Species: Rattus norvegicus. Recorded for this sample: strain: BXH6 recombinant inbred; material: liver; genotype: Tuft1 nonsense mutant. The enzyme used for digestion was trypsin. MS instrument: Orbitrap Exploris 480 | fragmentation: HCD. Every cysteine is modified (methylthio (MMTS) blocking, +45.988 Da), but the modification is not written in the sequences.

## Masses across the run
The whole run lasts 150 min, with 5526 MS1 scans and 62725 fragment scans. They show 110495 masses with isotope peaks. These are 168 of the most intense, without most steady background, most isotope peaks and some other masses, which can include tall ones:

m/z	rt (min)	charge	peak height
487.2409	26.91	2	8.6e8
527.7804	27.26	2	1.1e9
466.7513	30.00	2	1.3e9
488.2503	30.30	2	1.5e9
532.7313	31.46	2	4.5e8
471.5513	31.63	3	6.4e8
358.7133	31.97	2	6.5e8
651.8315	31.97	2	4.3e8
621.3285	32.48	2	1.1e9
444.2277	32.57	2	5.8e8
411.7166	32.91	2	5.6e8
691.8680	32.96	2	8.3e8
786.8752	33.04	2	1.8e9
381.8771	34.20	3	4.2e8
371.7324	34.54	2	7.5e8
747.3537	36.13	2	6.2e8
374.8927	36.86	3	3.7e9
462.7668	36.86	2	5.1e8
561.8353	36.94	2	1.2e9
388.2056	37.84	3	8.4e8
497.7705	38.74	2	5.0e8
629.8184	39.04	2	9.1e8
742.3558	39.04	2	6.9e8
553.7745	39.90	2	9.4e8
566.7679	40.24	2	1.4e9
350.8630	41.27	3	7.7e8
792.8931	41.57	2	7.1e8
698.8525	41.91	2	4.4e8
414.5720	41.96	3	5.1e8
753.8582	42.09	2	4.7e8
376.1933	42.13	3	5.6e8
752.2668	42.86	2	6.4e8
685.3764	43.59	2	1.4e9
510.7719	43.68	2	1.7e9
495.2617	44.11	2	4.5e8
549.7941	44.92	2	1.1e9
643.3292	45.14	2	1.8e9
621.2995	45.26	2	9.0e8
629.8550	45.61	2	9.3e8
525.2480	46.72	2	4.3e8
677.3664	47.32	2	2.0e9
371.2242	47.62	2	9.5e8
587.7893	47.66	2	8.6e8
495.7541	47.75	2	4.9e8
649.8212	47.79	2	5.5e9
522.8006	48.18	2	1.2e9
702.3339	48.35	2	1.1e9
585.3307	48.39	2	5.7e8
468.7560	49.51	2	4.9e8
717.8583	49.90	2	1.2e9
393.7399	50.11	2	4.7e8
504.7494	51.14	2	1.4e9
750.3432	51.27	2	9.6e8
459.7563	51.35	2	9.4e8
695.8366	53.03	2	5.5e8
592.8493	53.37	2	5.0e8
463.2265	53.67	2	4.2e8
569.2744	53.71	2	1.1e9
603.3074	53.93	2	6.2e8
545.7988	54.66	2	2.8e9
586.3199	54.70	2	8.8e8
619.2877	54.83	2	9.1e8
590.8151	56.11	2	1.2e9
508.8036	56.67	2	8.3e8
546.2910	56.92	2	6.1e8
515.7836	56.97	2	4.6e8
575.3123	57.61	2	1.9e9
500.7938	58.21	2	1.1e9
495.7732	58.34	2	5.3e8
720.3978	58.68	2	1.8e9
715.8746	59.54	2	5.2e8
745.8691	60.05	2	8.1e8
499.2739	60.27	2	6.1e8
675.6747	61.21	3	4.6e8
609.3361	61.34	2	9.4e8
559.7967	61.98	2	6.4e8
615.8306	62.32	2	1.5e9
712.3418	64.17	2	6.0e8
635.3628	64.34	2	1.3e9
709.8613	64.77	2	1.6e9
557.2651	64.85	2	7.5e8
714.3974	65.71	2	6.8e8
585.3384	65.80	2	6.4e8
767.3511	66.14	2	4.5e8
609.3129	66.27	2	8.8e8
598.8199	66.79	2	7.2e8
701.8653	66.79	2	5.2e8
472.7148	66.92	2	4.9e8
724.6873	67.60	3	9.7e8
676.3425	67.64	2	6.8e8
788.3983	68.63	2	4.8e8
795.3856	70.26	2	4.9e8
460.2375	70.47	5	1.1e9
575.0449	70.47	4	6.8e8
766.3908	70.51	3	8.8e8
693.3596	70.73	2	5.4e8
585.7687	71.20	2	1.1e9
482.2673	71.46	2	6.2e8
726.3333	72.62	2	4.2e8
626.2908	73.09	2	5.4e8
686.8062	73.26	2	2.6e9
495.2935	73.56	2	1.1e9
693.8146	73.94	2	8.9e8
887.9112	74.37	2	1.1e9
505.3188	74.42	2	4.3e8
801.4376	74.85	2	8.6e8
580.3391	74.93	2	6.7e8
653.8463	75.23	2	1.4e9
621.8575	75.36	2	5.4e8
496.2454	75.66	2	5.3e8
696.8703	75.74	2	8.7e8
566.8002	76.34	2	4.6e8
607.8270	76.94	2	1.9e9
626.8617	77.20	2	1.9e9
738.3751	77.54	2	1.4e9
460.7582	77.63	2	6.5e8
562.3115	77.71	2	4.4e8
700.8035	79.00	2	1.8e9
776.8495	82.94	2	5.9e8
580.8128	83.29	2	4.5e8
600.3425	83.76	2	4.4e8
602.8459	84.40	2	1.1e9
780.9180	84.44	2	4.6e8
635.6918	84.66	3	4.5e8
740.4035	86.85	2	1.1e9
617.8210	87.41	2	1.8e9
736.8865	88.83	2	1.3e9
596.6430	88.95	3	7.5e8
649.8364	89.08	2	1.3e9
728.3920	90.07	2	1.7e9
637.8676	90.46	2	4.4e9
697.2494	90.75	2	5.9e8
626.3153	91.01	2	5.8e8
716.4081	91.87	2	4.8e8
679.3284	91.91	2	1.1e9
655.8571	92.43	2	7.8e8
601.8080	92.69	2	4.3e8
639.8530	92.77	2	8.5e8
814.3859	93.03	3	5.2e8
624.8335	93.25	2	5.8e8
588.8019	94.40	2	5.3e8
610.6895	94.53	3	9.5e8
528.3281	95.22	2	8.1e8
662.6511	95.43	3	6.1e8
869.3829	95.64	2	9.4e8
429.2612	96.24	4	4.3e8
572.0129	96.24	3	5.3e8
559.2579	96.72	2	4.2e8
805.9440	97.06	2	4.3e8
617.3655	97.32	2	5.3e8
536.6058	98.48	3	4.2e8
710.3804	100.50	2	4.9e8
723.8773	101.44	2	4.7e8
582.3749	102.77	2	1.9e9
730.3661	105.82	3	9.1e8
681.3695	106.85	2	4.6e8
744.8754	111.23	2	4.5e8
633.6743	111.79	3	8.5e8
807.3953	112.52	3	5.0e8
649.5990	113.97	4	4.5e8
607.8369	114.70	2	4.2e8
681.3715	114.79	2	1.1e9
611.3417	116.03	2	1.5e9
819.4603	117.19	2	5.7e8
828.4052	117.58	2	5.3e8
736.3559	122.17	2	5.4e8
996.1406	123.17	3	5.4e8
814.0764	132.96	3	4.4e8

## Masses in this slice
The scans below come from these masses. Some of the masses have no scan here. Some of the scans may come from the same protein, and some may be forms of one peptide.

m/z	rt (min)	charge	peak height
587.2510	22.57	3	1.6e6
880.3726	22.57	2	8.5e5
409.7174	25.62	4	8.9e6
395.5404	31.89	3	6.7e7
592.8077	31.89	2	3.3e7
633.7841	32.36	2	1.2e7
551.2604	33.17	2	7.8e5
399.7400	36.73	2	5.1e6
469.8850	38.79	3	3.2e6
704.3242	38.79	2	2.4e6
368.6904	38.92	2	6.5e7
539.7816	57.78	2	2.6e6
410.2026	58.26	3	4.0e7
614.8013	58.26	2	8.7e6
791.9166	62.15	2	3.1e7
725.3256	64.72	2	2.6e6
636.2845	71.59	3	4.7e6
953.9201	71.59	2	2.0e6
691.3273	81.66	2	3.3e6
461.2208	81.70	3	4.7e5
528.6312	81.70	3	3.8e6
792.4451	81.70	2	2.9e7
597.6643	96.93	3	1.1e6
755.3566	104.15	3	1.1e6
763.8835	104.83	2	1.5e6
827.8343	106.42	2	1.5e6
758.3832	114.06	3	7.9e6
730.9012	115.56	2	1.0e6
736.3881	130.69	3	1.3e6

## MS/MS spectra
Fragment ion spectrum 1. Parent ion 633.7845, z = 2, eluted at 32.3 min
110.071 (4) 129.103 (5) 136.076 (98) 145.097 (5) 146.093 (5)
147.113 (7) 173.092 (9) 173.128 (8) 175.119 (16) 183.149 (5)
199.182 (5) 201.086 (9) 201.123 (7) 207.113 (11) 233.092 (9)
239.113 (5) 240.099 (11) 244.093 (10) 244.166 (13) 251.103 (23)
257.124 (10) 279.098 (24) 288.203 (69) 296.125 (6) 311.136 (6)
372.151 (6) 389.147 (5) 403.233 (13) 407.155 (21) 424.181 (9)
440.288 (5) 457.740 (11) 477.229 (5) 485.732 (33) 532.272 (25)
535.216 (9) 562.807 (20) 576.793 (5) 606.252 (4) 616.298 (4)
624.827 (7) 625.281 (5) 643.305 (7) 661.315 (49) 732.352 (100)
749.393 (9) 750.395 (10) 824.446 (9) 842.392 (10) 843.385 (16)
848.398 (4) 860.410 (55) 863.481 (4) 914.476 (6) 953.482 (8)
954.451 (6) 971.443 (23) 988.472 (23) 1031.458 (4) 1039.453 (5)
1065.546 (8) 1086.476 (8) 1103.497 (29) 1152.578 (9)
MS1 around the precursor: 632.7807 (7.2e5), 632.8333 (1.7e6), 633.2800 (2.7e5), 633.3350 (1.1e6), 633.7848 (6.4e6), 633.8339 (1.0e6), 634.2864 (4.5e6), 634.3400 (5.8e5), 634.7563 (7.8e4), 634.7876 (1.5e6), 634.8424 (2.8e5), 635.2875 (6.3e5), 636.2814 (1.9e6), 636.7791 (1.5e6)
Sequence: YDQQAEEDLR
Chance of being right: 0.99
Protein: Calponin-3 (Cnn3, P37397)
Assignments: y1 (175.119); y2 (288.203); y3 (403.233); y4 (532.272); y5 (661.315); y6 (732.352); y7 (860.410); y8 (988.472); y9 (1103.497); b2 (279.098); b3 (407.155); b4 (535.216); b5 (606.252); y5-18 (643.305); y7-17 (843.385); y8-17 (971.443); y8-18^2 (485.732); y9-17 (1086.476); b3-18 (389.147); a2 (251.103); internal-AE-28 (173.092); internal-AE (201.086); internal-DQ (244.093); internal-QQ (257.124); internal-DQQ (372.151); immonium Y (136.076)

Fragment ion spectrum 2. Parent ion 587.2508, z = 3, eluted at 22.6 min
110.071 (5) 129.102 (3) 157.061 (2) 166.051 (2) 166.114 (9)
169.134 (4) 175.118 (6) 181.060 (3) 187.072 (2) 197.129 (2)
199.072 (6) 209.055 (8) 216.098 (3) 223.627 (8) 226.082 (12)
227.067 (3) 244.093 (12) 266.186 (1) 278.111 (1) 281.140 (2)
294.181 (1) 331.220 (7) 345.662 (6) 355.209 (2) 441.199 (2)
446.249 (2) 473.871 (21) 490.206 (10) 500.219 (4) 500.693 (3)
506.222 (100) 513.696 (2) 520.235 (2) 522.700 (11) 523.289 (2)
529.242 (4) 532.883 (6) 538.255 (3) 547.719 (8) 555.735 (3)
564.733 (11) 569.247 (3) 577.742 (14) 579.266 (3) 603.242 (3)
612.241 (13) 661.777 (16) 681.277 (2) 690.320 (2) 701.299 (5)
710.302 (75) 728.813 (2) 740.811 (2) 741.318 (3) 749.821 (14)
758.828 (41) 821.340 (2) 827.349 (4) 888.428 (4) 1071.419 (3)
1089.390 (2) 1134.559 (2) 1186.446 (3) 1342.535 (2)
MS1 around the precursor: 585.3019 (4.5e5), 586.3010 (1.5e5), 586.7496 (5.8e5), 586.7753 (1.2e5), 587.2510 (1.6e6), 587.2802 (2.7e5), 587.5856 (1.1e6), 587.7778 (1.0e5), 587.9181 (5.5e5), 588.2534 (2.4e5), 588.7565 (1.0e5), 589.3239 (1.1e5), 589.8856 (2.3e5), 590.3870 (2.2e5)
Sequence: ENPPVEDSSDEDDRR
Chance of being right: 0.99
Protein: dolichyl-diphosphooligosaccharide--protein glycotransferase (Stt3b, A0ABK0L9F4)
Assignments: y1 (175.118); y2 (331.220); y2^2 (166.114); y3 (446.249); y3^2 (223.627); y4^2 (281.140); y5 (690.320); y5^2 (345.662); y8^2 (490.206); y9^2 (547.719); y10^2 (612.241); y11^2 (661.777); y12^2 (710.302); y12^3 (473.871); y13^2 (758.828); y13^3 (506.222); b2 (244.093); y10-18^2 (603.242); y12-18^2 (701.299); y13-18^2 (749.821); b2-18 (226.082); b2-17 (227.067); b5-17 (520.235); a2 (216.098); internal-PV-28 (169.134); internal-PV (197.129); internal-PPV (294.181); internal-PVED (441.199)

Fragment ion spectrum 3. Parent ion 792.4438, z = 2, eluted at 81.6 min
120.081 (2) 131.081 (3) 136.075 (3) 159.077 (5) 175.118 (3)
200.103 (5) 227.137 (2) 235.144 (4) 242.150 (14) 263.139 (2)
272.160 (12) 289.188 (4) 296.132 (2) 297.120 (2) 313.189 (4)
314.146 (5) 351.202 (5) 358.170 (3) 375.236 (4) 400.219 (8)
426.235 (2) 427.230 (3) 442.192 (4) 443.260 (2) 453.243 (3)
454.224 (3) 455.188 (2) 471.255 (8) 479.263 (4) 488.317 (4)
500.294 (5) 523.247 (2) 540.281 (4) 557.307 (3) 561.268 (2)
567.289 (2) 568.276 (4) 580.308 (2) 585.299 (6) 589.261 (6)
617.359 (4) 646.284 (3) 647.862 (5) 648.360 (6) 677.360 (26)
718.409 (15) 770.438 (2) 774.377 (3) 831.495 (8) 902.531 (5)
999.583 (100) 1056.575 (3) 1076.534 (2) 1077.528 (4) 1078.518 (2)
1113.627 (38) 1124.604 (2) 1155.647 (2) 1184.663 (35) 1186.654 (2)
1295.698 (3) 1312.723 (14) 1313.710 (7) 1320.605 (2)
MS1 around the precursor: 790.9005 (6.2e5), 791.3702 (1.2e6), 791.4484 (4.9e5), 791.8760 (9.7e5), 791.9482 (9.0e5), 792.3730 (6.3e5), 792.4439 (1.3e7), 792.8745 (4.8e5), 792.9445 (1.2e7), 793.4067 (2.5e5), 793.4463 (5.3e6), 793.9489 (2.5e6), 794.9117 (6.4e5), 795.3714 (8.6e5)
Sequence: SAIQANPALTELSLR
Chance of being right: 0.99
Protein: Ribonuclease inhibitor (Rnh1, P29315)
Assignments: y1 (175.118); y3 (375.236); y4 (488.317); y5 (617.359); y6 (718.409); y7 (831.495); y8 (902.531); y9 (999.583); y9^2 (500.294); y10 (1113.627); y11 (1184.663); y12 (1312.723); b2 (159.077); b3 (272.160); b4 (400.219); b5 (471.255); b6 (585.299); y8-17^2 (443.260); y12-17 (1295.698); y12-18^2 (647.862); b5-18 (453.243); b6-18 (567.289); b6-17 (568.276); a2 (131.081); a6 (557.307); internal-QA (200.103); internal-IQ (242.150); internal-AIQ (313.189); internal-QAN (314.146); internal-IQAN (427.230); y12-18^2 13C (648.360)

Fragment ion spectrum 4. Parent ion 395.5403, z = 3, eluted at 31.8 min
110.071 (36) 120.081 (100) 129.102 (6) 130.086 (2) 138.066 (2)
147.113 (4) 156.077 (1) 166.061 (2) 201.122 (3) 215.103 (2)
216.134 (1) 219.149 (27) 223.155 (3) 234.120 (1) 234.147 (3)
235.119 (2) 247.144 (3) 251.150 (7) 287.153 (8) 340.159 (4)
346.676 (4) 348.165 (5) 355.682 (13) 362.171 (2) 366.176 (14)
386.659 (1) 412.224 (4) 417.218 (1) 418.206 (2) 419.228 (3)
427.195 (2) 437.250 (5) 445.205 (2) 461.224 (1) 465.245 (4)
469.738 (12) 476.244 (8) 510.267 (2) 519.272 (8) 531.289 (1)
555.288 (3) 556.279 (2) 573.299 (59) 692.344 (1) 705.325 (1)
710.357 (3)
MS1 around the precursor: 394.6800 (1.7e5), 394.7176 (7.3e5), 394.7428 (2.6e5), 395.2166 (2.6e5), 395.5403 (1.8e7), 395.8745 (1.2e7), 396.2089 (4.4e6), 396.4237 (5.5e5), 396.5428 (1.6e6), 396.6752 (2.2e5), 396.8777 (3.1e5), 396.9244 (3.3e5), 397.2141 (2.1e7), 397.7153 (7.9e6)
Sequence: FVDLHPGGQSK
Chance of being right: 0.99
Protein: Sulfite oxidase, mitochondrial (Suox, Q07116)
Assignments: y1 (147.113); y2 (234.147); y4 (419.228); y5 (476.244); y6 (573.299); y6^2 (287.153); y7 (710.357); y7^2 (355.682); y8^2 (412.224); y9^2 (469.738); y10^2 (519.272); b2 (247.144); b3 (362.171); y1-18 (129.102); y1-17 (130.086); y2-18 (216.134); y6-18 (555.288); y7-18 (692.344); y7-18^2 (346.676); y9-17^2 (461.224); y10-18^2 (510.267); a2 (219.149); internal-VD (215.103); internal-LH-28 (223.155); internal-HP (235.119); internal-LH (251.150); internal-PGGQ (340.159); internal-DLH (366.176); internal-PGGQS (427.195); internal-VDLH (465.245); immonium H (110.071); immonium F (120.081)

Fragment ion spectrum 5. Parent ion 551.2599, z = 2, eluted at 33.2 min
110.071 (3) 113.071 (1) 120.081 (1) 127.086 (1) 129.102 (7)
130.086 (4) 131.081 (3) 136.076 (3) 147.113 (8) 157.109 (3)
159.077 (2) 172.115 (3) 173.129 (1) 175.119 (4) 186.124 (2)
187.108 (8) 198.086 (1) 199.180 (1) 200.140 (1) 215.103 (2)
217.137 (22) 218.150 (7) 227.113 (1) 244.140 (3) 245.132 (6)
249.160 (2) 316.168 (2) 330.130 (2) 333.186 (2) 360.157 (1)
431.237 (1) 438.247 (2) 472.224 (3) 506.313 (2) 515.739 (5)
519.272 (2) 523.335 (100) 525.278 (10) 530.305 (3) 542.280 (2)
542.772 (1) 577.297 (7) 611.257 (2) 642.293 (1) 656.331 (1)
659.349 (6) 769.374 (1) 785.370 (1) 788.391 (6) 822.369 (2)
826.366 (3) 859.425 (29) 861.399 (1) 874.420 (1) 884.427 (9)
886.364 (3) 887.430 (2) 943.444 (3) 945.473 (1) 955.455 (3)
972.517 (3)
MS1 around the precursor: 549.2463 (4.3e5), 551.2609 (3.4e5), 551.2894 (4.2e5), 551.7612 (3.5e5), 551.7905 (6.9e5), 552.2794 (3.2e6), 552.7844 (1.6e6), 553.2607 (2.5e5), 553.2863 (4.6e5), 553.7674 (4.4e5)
Sequence: ASGTEHWWK
Chance of being right: 0.90
Protein: Importin 9 (Ipo9, D4A857)
Assignments: y1 (147.113); y3 (519.272); y4 (656.331); y5 (785.370); y7 (943.444); y7^2 (472.224); y8^2 (515.739); b2 (159.077); y1-18 (129.102); y1-17 (130.086); y2-17 (316.168); b3-18 (198.086); a2 (131.081); immonium H (110.071)

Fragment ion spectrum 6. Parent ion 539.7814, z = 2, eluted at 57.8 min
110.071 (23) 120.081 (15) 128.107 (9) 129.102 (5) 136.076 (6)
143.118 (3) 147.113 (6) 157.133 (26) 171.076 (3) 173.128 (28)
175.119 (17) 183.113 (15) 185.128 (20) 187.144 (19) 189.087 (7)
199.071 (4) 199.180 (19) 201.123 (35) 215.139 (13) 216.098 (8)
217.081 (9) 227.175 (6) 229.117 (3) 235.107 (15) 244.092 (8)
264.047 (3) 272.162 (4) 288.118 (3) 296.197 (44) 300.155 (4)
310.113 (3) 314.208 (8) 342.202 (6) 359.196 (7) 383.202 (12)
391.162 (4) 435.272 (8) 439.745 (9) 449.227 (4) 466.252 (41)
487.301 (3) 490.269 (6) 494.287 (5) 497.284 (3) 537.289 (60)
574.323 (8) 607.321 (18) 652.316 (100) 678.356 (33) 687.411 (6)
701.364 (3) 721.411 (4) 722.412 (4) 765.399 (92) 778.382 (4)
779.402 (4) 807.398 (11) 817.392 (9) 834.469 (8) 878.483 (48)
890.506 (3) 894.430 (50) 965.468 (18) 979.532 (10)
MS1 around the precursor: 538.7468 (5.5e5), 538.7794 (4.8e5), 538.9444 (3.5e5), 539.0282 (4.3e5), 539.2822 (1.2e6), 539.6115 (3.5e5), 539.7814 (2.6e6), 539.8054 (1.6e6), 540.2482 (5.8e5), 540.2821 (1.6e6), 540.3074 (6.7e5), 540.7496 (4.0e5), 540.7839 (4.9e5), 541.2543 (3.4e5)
Sequence: LASEAGDFLR
Chance of being right: 0.99
Protein: Steryl-sulfatase (Sts, P15589)
Assignments: y1 (175.119); y3 (435.272); y5 (607.321); y6 (678.356); y7 (807.398); y8 (894.430); y9 (965.468); b2 (185.128); b3 (272.162); a2 (157.133); internal-AGD (244.092); internal-ASE (288.118); internal-AGDF (391.162); immonium F (120.081)

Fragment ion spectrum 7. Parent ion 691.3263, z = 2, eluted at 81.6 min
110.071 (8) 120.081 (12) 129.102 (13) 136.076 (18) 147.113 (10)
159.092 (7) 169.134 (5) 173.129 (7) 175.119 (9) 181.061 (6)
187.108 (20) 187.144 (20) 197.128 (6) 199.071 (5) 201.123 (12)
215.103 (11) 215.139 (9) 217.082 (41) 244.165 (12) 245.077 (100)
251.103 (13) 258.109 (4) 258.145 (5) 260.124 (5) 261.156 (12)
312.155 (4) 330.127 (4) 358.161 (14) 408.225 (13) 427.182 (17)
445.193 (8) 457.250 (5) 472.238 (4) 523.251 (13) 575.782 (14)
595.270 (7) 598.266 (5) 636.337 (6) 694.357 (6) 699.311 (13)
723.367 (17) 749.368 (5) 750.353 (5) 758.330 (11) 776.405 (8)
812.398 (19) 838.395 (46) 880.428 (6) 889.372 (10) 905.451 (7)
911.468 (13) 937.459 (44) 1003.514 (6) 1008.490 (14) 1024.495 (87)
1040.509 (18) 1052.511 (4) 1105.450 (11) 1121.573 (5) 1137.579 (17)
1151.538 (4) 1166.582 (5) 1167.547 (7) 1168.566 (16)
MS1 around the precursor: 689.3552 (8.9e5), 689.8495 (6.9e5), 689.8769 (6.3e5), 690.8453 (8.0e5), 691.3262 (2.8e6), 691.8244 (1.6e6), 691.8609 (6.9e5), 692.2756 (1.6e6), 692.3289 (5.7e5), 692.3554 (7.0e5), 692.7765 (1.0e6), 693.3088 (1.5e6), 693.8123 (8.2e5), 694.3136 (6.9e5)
Sequence: DEISVDSLDFNK
Chance of being right: 0.99
Protein: Serine/threonine-protein phosphatase 2A 55 kDa regulatory subunit B alpha isoform (Ppp2r2a, P36876) (or a close relative)
Assignments: y1 (147.113); y2 (261.156); y3 (408.225); y4 (523.251); y5 (636.337); y6 (723.367); y7 (838.395); y8 (937.459); y9 (1024.495); y10 (1137.579); b2 (245.077); b3 (358.161); b4 (445.193); y1-18 (129.102); b4-18 (427.182); a2 (217.082); internal-IS-28 (173.129); internal-SV (187.108); internal-IS (201.123); internal-VD (215.103); immonium F (120.081)
Likely also present: DYSEMYVTCAR/2 at m/z 692.27, with y1 (175.119); y5 (595.270); y6 (758.330); y7 (889.372); y9 (1105.450)

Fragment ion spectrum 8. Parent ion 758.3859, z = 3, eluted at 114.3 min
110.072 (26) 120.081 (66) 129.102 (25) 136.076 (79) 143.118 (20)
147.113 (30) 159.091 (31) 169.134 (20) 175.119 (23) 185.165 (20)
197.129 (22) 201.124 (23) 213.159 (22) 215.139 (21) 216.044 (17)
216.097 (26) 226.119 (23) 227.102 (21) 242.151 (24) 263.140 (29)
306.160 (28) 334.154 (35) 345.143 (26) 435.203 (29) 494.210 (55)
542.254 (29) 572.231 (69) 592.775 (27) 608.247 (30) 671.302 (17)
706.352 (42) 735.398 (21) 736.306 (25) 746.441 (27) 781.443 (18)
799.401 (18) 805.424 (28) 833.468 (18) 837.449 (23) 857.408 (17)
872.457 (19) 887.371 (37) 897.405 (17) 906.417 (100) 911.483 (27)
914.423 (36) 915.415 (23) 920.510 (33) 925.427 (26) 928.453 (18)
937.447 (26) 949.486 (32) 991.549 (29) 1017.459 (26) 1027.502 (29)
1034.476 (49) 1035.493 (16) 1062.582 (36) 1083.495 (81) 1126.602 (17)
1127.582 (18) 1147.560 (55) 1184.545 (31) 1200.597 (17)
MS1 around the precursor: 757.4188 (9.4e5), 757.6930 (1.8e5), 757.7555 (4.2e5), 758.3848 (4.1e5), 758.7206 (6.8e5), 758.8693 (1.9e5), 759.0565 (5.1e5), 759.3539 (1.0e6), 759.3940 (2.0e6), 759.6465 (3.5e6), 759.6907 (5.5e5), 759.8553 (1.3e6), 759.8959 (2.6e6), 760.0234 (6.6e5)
Sequence: TNELGDAGVGLVLQGLQNPTCK
Chance of being right: 0.99
Protein: Ribonuclease inhibitor (Rnh1, P29315)
Assignments: y1 (147.113); y4 (494.210); y5 (608.247); y6 (736.306); y8 (906.417); y9 (1034.476); y10 (1147.560); b2 (216.097); b3 (345.143); b9 (857.408); b10 (914.423); b11 (1027.502); y1-18 (129.102); y9-17 (1017.459); b10-17 (897.405)

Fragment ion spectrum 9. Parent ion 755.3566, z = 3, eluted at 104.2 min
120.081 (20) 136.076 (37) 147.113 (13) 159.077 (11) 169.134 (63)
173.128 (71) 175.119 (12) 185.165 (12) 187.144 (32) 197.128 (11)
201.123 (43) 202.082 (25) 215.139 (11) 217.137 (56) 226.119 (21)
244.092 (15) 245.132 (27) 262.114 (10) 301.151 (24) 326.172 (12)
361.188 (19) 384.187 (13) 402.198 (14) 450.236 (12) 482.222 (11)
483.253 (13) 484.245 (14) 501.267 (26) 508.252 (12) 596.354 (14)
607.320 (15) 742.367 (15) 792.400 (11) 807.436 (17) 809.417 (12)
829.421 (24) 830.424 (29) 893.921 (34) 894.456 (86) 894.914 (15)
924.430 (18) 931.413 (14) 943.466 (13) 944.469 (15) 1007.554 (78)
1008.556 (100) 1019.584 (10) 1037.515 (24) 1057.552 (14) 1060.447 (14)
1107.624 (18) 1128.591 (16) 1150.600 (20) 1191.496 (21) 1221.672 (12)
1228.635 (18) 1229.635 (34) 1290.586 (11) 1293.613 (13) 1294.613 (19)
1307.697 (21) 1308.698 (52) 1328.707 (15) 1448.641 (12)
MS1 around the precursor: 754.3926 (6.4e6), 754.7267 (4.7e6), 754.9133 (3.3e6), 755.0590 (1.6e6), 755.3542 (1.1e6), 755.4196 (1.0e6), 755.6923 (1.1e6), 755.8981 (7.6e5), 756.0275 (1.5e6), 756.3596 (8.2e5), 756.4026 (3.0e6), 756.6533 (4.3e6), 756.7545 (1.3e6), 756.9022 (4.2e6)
Sequence: TGVGYPQLSAVMECADAAHGLK
Chance of being right: 0.90
Protein: GMP reductase (Gmpr2, A0A0G2JX25)
Assignments: y1 (147.113); y6 (596.354); y9 (931.413); y10 (1060.447); y11 (1191.496); y14 (1448.641); y17^2 (893.921); b2 (159.077); immonium Y (136.076)

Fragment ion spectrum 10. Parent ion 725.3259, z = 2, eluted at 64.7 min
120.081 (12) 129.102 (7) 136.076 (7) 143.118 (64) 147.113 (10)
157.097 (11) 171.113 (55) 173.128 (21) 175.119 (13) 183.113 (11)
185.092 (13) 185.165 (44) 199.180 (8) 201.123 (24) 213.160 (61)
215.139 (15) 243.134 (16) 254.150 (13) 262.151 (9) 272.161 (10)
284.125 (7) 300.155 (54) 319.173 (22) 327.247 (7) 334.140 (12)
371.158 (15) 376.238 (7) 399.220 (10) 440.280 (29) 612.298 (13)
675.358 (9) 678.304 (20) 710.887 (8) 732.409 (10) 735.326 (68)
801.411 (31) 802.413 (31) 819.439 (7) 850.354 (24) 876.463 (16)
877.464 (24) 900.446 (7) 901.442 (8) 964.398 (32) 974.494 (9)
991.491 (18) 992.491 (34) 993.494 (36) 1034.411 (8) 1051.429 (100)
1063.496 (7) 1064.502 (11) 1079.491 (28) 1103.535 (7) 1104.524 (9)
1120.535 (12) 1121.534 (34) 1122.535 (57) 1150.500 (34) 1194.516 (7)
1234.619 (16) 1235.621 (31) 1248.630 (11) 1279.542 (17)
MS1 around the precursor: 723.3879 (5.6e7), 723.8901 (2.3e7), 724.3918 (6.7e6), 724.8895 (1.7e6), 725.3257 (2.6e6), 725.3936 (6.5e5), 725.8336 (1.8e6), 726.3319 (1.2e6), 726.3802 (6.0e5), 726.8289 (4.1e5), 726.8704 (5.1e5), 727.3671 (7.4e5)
Sequence: SPADPLDDEDTFK
Chance of being right: 0.90
Protein: Double-strand break repair protein (Mre11, A0ABK0LXP3)
Assignments: y1 (147.113); y9 (1079.491); y10 (1194.516); b2 (185.092); b4 (371.158); y1-18 (129.102); b7-18 (678.304); a2 (157.097); immonium F (120.081)

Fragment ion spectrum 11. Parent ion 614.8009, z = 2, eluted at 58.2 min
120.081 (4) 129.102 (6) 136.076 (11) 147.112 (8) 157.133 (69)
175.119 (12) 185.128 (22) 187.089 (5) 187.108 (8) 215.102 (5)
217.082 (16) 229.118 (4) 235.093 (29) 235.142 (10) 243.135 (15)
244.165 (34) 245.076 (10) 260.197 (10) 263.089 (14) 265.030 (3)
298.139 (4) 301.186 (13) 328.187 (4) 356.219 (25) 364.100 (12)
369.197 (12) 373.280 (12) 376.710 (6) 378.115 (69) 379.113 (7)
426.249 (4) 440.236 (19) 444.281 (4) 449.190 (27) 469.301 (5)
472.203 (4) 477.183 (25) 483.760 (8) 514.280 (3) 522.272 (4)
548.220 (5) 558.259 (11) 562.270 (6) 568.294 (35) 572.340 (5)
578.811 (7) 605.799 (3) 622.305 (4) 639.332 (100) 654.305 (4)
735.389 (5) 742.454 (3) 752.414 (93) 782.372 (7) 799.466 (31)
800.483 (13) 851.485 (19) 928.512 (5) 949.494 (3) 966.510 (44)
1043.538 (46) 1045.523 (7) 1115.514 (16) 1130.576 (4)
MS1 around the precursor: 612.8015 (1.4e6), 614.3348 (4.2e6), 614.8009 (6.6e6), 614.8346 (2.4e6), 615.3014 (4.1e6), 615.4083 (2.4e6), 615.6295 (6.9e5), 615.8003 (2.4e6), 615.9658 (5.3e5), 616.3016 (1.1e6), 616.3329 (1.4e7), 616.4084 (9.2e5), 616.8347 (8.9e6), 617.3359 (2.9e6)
Sequence: LCDVLAQAGHR
Chance of being right: 0.99
Protein: Sulfite oxidase, mitochondrial (Suox, Q07116)
Assignments: y1 (175.119); y3 (369.197); y4 (440.236); y5 (568.294); y6 (639.332); y7 (752.414); y7^2 (376.710); y8 (851.485); y8^2 (426.249); y9 (966.510); y9^2 (483.760); y10 (1115.514); y10^2 (558.259); b2 (263.089); b3 (378.115); b4 (477.183); y6-17 (622.305); y7-17 (735.389); y9-17 (949.494); b2-18 (245.076); a2 (235.093); a4 (449.190); precursor-18^2 (605.799); internal-LA-28 (157.133); internal-LA (185.128); internal-DV-28 (187.108); internal-DV (215.102); internal-CD (265.030); internal-DVL (328.187); internal-CDV (364.100)

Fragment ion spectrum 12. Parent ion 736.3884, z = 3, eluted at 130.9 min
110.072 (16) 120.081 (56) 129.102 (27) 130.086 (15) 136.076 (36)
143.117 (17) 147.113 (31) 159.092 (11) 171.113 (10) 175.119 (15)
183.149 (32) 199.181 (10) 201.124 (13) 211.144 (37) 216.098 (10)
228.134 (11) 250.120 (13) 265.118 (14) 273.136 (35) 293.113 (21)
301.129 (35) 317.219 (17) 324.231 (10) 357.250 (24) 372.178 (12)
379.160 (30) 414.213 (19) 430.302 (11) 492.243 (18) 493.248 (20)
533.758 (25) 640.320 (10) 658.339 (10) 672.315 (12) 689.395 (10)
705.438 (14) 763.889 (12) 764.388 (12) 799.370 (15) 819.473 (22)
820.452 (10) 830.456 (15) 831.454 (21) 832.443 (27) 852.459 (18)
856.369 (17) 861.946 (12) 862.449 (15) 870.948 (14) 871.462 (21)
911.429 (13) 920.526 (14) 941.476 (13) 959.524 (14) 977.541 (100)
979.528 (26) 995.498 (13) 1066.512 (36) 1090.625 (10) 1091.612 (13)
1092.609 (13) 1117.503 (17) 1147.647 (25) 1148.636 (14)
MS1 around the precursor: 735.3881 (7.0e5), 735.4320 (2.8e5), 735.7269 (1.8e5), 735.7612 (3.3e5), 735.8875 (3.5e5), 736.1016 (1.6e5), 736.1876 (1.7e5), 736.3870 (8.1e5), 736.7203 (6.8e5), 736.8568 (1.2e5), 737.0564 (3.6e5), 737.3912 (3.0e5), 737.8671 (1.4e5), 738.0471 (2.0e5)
Sequence: NWIEEVTGMGIGTNFQLGLK
Chance of being right: 0.90
Protein: Calponin-3 (Cnn3, P37397)
Assignments: y1 (147.113); y3 (317.219); y4 (430.302); y7 (819.473); y8 (920.526); y9 (977.541); y10 (1090.625); y11 (1147.647); b2 (301.129); b3 (414.213); b10 (1117.503); y1-18 (129.102); y1-17 (130.086); y9-18 (959.524); b8-18 (911.429); a2 (273.136); internal-GIG (228.134); internal-IEE (372.178); immonium F (120.081); immonium W (159.092)

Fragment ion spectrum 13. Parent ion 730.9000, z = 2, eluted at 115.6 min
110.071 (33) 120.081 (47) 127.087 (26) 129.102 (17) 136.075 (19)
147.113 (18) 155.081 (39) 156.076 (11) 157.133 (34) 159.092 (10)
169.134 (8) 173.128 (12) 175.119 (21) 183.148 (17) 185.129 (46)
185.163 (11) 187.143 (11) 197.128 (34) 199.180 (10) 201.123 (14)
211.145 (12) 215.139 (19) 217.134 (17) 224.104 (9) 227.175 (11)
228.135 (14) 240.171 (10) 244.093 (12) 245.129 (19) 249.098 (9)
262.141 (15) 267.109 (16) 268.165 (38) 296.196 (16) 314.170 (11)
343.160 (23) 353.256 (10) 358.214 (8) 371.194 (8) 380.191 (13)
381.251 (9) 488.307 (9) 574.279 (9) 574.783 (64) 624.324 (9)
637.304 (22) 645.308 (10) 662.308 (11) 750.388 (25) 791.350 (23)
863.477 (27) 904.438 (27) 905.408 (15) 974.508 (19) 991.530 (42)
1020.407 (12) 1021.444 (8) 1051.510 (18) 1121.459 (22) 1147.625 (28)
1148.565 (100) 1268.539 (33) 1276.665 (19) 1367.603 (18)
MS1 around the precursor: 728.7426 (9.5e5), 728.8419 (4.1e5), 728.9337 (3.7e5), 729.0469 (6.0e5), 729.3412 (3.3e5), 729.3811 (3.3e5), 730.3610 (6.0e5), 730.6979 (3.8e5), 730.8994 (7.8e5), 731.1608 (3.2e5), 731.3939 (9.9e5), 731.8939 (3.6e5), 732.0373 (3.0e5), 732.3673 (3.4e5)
Sequence: LAEGVQLLCLIDK
Chance of being right: 0.99
Protein: WD repeat domain 11 (Wdr11, A0A8I6ACB1)
Assignments: y1 (147.113); y2 (262.141); y4 (488.307); y5 (637.304); y6 (750.388); y7 (863.477); y8 (991.530); y10 (1147.625); y11 (1276.665); b2 (185.129); b3 (314.170); b4 (371.194); y1-18 (129.102); y8-17 (974.508); a2 (157.133)
Likely also present: ITVPFLEQCPIR/2 at m/z 731.39, with y1 (175.119); b2 (215.139); y5 (662.308); y6 (791.350); y7 (904.438); y8 (1051.510); y9 (1148.565)

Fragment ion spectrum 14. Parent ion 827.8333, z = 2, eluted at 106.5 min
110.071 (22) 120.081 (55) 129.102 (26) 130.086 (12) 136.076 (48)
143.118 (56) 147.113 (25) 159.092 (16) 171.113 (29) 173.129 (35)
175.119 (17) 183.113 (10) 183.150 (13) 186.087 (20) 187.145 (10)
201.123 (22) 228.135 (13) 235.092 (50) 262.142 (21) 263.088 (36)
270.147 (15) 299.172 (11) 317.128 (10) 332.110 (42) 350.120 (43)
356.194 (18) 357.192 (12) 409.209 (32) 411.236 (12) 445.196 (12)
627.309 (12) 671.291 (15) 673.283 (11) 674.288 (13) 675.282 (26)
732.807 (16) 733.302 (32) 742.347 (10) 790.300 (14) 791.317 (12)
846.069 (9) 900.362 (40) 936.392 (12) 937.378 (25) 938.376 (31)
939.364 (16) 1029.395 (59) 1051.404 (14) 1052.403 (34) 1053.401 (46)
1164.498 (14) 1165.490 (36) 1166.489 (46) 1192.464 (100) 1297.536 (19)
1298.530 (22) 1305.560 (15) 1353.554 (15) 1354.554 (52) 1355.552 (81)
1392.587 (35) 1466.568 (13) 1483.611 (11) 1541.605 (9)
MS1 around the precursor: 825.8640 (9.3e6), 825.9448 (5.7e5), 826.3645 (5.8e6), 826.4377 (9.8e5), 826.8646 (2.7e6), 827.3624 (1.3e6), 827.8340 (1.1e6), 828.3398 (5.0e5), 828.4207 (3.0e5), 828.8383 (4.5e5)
Sequence: LCSLYENDCIFDK
Chance of being right: 0.99
Protein: Serine/threonine-protein phosphatase 2A 55 kDa regulatory subunit B alpha isoform (Ppp2r2a, P36876) (or a close relative)
Assignments: y1 (147.113); y2 (262.142); y3 (409.209); y5 (671.291); y7 (900.362); y8 (1029.395); y9 (1192.464); y10 (1305.560); y11 (1392.587); y12 (1541.605); b2 (263.088); b3 (350.120); y1-18 (129.102); y1-17 (130.086); b3-18 (332.110); b4-18 (445.196); a2 (235.092); immonium F (120.081); immonium Y (136.076)

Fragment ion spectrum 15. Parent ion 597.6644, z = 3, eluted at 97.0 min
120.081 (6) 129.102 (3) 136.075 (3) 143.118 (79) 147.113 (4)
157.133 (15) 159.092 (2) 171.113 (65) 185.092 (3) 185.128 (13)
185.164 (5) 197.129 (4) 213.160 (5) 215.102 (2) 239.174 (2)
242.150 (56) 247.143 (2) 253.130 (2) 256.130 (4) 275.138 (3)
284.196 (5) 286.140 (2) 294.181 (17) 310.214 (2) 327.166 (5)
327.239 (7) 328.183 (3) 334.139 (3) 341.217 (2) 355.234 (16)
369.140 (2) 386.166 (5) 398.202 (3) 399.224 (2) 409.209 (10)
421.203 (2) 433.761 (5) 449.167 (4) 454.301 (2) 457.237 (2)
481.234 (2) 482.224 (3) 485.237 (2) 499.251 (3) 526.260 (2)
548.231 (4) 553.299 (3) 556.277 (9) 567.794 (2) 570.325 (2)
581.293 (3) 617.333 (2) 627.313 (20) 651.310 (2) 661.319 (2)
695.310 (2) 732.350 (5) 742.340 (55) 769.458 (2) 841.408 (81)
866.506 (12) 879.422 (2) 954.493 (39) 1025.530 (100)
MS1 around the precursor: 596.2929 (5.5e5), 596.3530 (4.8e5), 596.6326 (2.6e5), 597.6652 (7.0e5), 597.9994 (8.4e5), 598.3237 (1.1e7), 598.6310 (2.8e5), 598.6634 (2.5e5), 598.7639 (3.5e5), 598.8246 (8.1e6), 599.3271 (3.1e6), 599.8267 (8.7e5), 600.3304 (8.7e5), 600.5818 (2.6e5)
Sequence: [+42.0106]-AAAAAAGAASGLPGPVAQGLK
Chance of being right: 0.70
Protein: Importin 9 (Ipo9, D4A857), if the peptide is right
Assignments: y1 (147.113); y8 (769.458); y9 (866.506); y9^2 (433.761); b2 (185.092); b3 (256.130); b4 (327.166); b5 (398.202); b7 (526.260); y1-18 (129.102)

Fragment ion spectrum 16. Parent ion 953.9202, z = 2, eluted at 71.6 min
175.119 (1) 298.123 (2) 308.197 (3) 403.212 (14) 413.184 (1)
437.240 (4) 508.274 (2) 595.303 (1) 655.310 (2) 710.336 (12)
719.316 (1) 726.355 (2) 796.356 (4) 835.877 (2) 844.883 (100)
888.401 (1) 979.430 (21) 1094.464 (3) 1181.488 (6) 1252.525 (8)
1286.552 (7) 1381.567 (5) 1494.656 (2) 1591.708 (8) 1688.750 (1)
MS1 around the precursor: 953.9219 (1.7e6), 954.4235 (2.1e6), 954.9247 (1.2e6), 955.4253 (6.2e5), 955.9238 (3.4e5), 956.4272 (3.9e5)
Sequence: MSPPLEASDPYSNDPMR
Chance of being right: 0.99
Protein: Sulfite oxidase, mitochondrial (Suox, Q07116)
Assignments: y1 (175.119); y3 (403.212); y6 (719.316); y8 (979.430); y9 (1094.464); y10 (1181.488); y11 (1252.525); y12 (1381.567); y13 (1494.656); y14 (1591.708); y14^2 (796.356); y15 (1688.750); y15^2 (844.883); y16^2 (888.401); b4 (413.184); b6 (655.310); b7 (726.355); y15-18^2 (835.877); b3-18 (298.123); internal-PPL (308.197); internal-PPLE (437.240); internal-PPLEA (508.274)

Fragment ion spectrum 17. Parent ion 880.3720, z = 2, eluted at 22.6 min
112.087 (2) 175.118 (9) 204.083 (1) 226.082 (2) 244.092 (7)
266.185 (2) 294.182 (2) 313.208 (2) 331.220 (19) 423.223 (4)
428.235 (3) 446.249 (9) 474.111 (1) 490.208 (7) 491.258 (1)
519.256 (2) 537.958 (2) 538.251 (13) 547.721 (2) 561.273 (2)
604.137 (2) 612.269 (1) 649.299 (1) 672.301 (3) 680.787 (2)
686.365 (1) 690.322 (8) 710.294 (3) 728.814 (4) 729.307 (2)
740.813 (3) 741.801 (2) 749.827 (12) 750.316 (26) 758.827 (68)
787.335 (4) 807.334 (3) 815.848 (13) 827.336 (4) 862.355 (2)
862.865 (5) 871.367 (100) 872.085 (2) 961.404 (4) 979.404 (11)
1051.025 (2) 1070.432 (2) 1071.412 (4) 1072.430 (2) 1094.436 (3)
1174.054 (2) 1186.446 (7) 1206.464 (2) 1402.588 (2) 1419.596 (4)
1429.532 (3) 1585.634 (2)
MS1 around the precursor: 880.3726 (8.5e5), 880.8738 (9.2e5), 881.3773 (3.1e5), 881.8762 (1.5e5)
Same neutral mass as scan 2, in a different charge state and at about the same time. Shared peaks include scan 2's y1, y2, y3, y5, y8^2, y9^2, y12^2 and y13^2.
Sequence: ENPPVEDSSDEDDRR
Chance of being right: 0.99
Protein: dolichyl-diphosphooligosaccharide--protein glycotransferase (Stt3b, A0ABK0L9F4)
Assignments: y1 (175.118); y2 (331.220); y3 (446.249); y4 (561.273); y5 (690.322); y8 (979.404); y8^2 (490.208); y9 (1094.436); y9^2 (547.721); y12 (1419.596); y12^2 (710.294); y13^2 (758.827); y14^2 (815.848); b2 (244.092); b10 (1070.432); b13 (1429.532); b14 (1585.634); y2-18 (313.208); y3-18 (428.235); y5-18 (672.301); y6-18 (787.335); y8-18 (961.404); y10-17 (1206.464); y12-17 (1402.588); y13-18^2 (749.827); y13-17^2 (750.316); y14-17^2 (807.334); b2-18 (226.082); b5-18 (519.256); precursor-18^2 (871.367); internal-PPV (294.182); internal-PPVE (423.223); internal-PPVED (538.251); immonium R-17 (112.087)

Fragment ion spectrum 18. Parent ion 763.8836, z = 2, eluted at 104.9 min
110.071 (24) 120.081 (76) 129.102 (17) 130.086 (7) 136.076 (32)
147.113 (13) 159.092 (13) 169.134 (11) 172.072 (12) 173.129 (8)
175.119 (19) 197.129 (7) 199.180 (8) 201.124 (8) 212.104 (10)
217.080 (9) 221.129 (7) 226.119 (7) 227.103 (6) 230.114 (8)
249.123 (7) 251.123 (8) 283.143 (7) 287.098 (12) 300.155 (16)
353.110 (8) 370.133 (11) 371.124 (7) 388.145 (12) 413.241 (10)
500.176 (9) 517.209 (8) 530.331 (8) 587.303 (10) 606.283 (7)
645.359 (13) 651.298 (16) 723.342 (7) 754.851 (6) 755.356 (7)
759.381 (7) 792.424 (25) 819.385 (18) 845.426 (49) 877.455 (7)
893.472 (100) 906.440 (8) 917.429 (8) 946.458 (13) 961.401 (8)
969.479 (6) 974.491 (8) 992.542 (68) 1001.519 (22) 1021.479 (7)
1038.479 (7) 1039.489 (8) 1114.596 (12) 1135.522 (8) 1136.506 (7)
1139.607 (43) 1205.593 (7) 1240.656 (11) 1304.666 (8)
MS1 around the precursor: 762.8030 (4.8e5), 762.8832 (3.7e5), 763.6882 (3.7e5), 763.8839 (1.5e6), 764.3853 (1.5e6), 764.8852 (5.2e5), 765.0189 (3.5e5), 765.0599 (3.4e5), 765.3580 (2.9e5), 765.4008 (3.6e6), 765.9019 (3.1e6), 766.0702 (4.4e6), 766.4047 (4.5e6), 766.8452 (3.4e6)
Sequence: GNDTFVTFDEILR
Chance of being right: 0.99
Protein: Double-strand break repair protein (Mre11, A0ABK0LXP3)
Assignments: y1 (175.119); y4 (530.331); y5 (645.359); y6 (792.424); y7 (893.472); y8 (992.542); y9 (1139.607); y10 (1240.656); b2 (172.072); b3 (287.098); b4 (388.145); b4-18 (370.133); b4-17 (371.124); b5-18 (517.209); internal-VT-28 (173.129); internal-VT (201.124); internal-DT (217.080); internal-TF-28 (221.129); internal-TF (249.123); immonium F (120.081)

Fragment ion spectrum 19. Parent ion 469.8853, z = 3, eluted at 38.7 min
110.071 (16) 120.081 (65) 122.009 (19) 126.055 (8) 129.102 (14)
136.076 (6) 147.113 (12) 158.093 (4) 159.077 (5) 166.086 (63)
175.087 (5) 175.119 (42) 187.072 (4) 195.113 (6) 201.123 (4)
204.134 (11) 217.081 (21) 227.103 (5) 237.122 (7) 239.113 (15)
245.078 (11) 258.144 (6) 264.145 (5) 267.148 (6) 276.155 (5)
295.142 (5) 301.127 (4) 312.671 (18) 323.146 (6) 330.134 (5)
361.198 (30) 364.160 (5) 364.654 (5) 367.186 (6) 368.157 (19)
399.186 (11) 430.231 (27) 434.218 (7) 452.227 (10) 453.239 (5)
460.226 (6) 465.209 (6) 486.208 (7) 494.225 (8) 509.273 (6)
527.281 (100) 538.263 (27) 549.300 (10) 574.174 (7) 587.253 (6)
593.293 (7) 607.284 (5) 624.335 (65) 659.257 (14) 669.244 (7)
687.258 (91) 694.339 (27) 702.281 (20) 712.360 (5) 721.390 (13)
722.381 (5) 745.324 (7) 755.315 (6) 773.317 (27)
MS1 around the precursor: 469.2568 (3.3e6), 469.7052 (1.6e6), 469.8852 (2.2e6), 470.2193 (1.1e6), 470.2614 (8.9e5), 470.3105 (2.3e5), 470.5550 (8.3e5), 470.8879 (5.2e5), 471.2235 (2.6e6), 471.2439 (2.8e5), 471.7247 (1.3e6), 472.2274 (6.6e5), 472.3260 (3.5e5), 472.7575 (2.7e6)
Sequence: THEIGCPPPPEGK
Chance of being right: 0.99
Protein: Histidine-rich glycoprotein (Hrg, Q99PS8)
Assignments: y1 (147.113); y2 (204.134); y4 (430.231); y5 (527.281); y5^2 (264.145); y6 (624.335); y6^2 (312.671); y7 (721.390); y7^2 (361.198); b2 (239.113); b3 (368.157); b5 (538.263); b6 (687.258); y1-18 (129.102); y5-18 (509.273); b6-18 (669.244); internal-EG-28 (159.077); internal-EG (187.072); internal-PP (195.113); internal-PE (227.103); immonium H (110.071)

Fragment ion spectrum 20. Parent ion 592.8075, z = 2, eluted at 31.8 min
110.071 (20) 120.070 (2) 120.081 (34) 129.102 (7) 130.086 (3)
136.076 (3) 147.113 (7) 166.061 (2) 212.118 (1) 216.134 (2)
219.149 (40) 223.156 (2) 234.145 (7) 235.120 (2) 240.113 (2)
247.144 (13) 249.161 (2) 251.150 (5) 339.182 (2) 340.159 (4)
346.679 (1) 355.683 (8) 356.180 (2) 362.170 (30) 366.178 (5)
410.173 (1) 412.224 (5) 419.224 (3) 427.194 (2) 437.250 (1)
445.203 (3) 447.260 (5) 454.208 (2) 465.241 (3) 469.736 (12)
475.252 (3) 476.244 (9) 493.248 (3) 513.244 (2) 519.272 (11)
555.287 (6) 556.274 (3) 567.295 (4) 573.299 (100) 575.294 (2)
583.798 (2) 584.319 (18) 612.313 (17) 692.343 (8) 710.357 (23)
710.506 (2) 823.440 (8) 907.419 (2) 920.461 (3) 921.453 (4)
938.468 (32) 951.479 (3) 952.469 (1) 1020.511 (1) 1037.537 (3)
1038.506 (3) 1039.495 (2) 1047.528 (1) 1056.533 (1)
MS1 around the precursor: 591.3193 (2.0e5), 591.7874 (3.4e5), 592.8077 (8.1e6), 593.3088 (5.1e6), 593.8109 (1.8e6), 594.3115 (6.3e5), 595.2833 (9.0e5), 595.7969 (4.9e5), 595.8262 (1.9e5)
Same neutral mass as scan 4, at another charge and at about the same time. The peaks in common include scan 4's y4, y5, y6, y7, y7^2, y8^2, y9^2 and y10^2.
Sequence: FVDLHPGGQSK
Chance of being right: 0.99
Protein: Sulfite oxidase, mitochondrial (Suox, Q07116)
Assignments: y1 (147.113); y2 (234.145); y4 (419.224); y5 (476.244); y6 (573.299); y7 (710.357); y7^2 (355.683); y8 (823.440); y8^2 (412.224); y9 (938.468); y9^2 (469.736); y10 (1037.537); y10^2 (519.272); b2 (247.144); b3 (362.170); b4 (475.252); b5 (612.313); b10 (1038.506); y1-18 (129.102); y1-17 (130.086); y2-18 (216.134); y6-18 (555.287); y6-17 (556.274); y7-18 (692.343); y7-18^2 (346.679); y9-18 (920.461); y10-17 (1020.511); a2 (219.149); a4 (447.260); a5 (584.319); precursor-18^2 (583.798); internal-LH-28 (223.156); internal-HP (235.120); internal-LH (251.150); internal-PGGQ (340.159); internal-DLH (366.178); internal-PGGQS (427.194); immonium H (110.071); immonium F (120.081)

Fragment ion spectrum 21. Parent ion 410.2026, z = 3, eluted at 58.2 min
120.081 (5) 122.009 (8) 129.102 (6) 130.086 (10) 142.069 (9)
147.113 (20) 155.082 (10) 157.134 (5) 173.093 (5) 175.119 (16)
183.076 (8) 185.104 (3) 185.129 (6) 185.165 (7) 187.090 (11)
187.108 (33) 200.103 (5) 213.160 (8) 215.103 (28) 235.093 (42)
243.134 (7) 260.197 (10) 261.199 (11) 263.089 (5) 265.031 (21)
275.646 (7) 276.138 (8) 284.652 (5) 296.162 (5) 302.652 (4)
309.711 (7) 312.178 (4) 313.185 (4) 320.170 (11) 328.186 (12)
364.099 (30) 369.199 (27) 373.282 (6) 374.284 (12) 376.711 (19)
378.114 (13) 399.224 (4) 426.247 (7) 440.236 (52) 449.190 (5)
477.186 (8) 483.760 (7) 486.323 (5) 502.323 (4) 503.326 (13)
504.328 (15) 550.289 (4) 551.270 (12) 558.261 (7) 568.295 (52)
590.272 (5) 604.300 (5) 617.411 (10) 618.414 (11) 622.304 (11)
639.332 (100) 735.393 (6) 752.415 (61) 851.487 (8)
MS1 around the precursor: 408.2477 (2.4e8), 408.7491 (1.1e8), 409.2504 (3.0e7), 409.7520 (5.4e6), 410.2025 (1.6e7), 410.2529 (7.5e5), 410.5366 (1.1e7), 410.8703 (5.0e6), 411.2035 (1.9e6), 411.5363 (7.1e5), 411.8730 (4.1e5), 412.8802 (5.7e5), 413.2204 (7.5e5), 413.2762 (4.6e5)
Same neutral mass as scan 11, in a different charge state and at about the same time. The peaks in common include scan 11's y5, y6, y7, y7^2, y8, y8^2, y9^2 and y10^2.
Sequence: LCDVLAQAGHR
Chance of being right: 0.99
Protein: Sulfite oxidase, mitochondrial (Suox, Q07116)
Assignments: y1 (175.119); y2 (312.178); y3 (369.199); y3^2 (185.104); y4 (440.236); y5 (568.295); y5^2 (284.652); y6 (639.332); y6^2 (320.170); y7 (752.415); y7^2 (376.711); y8 (851.487); y8^2 (426.247); y9^2 (483.760); y10^2 (558.261); b2 (263.089); b3 (378.114); b4 (477.186); b5 (590.272); y5-17 (551.270); y5-17^2 (276.138); y6-17 (622.304); y7-17 (735.393); a2 (235.093); a4 (449.190); internal-LA-28 (157.134); internal-LA (185.129); internal-VL-28 (185.165); internal-DV-28 (187.108); internal-AQ (200.103); internal-VL (213.160); internal-DV (215.103); internal-CD (265.031); internal-LAQ (313.185); internal-DVL (328.186); internal-CDV (364.099); internal-DVLA (399.224)

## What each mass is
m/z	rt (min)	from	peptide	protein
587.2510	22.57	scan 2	ENPPVEDSSDEDDRR	Stt3b
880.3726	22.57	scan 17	ENPPVEDSSDEDDRR	Stt3b
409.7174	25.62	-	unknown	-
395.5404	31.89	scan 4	FVDLHPGGQSK	Suox
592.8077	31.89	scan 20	FVDLHPGGQSK	Suox
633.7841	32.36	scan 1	YDQQAEEDLR	Cnn3
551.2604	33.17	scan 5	ASGTEHWWK	Ipo9
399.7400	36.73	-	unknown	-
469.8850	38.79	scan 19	THEIGCPPPPEGK	Hrg
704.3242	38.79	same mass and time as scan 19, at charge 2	THEIGCPPPPEGK	Hrg
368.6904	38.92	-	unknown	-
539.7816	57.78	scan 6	LASEAGDFLR	Sts
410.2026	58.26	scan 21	LCDVLAQAGHR	Suox
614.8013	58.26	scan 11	LCDVLAQAGHR	Suox
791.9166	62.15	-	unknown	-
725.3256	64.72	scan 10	SPADPLDDEDTFK	Mre11
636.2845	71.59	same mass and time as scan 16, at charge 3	MSPPLEASDPYSNDPMR	Suox
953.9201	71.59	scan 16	MSPPLEASDPYSNDPMR	Suox
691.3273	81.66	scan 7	DEISVDSLDFNK	Ppp2r2a (or a close relative)
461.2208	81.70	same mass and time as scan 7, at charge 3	DEISVDSLDFNK	Ppp2r2a (or a close relative)
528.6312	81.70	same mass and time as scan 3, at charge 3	SAIQANPALTELSLR	Rnh1
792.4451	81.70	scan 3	SAIQANPALTELSLR	Rnh1
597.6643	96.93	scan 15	[+42.0106]-AAAAAAGAASGLPGPVAQGLK (uncertain)	Ipo9, if the peptide is right
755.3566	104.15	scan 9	TGVGYPQLSAVMECADAAHGLK	Gmpr2
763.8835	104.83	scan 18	GNDTFVTFDEILR	Mre11
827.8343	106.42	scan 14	LCSLYENDCIFDK	Ppp2r2a (or a close relative)
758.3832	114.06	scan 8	TNELGDAGVGLVLQGLQNPTCK	Rnh1
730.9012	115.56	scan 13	LAEGVQLLCLIDK	Wdr11
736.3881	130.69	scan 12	NWIEEVTGMGIGTNFQLGLK	Cnn3

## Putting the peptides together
- Scans 1 and 12: 2 peptides of Calponin-3 (Cnn3, P37397). These scans cover residues 24-53 of its 330 residues.
- Scans 3 and 8: 2 peptides of Ribonuclease inhibitor (Rnh1, P29315). These scans cover residues 45-81 of its 456 residues.
- Scans 4, 11, 16, 20 and 21: 3 peptides of Sulfite oxidase, mitochondrial (Suox, Q07116). These scans cover residues 115-125, 167-183 and 299-309 of its 546 residues.
- Scans 7 and 14: 2 peptides of Serine/threonine-protein phosphatase 2A 55 kDa regulatory subunit B alpha isoform (Ppp2r2a, P36876). These scans cover residues 333-345 and 406-417 of its 447 residues. Each could also come from a close relative.
- Scans 10 and 18: 2 peptides of Double-strand break repair protein (Mre11, A0ABK0LXP3). These scans cover residues 2-14 and 33-45 of its 726 residues.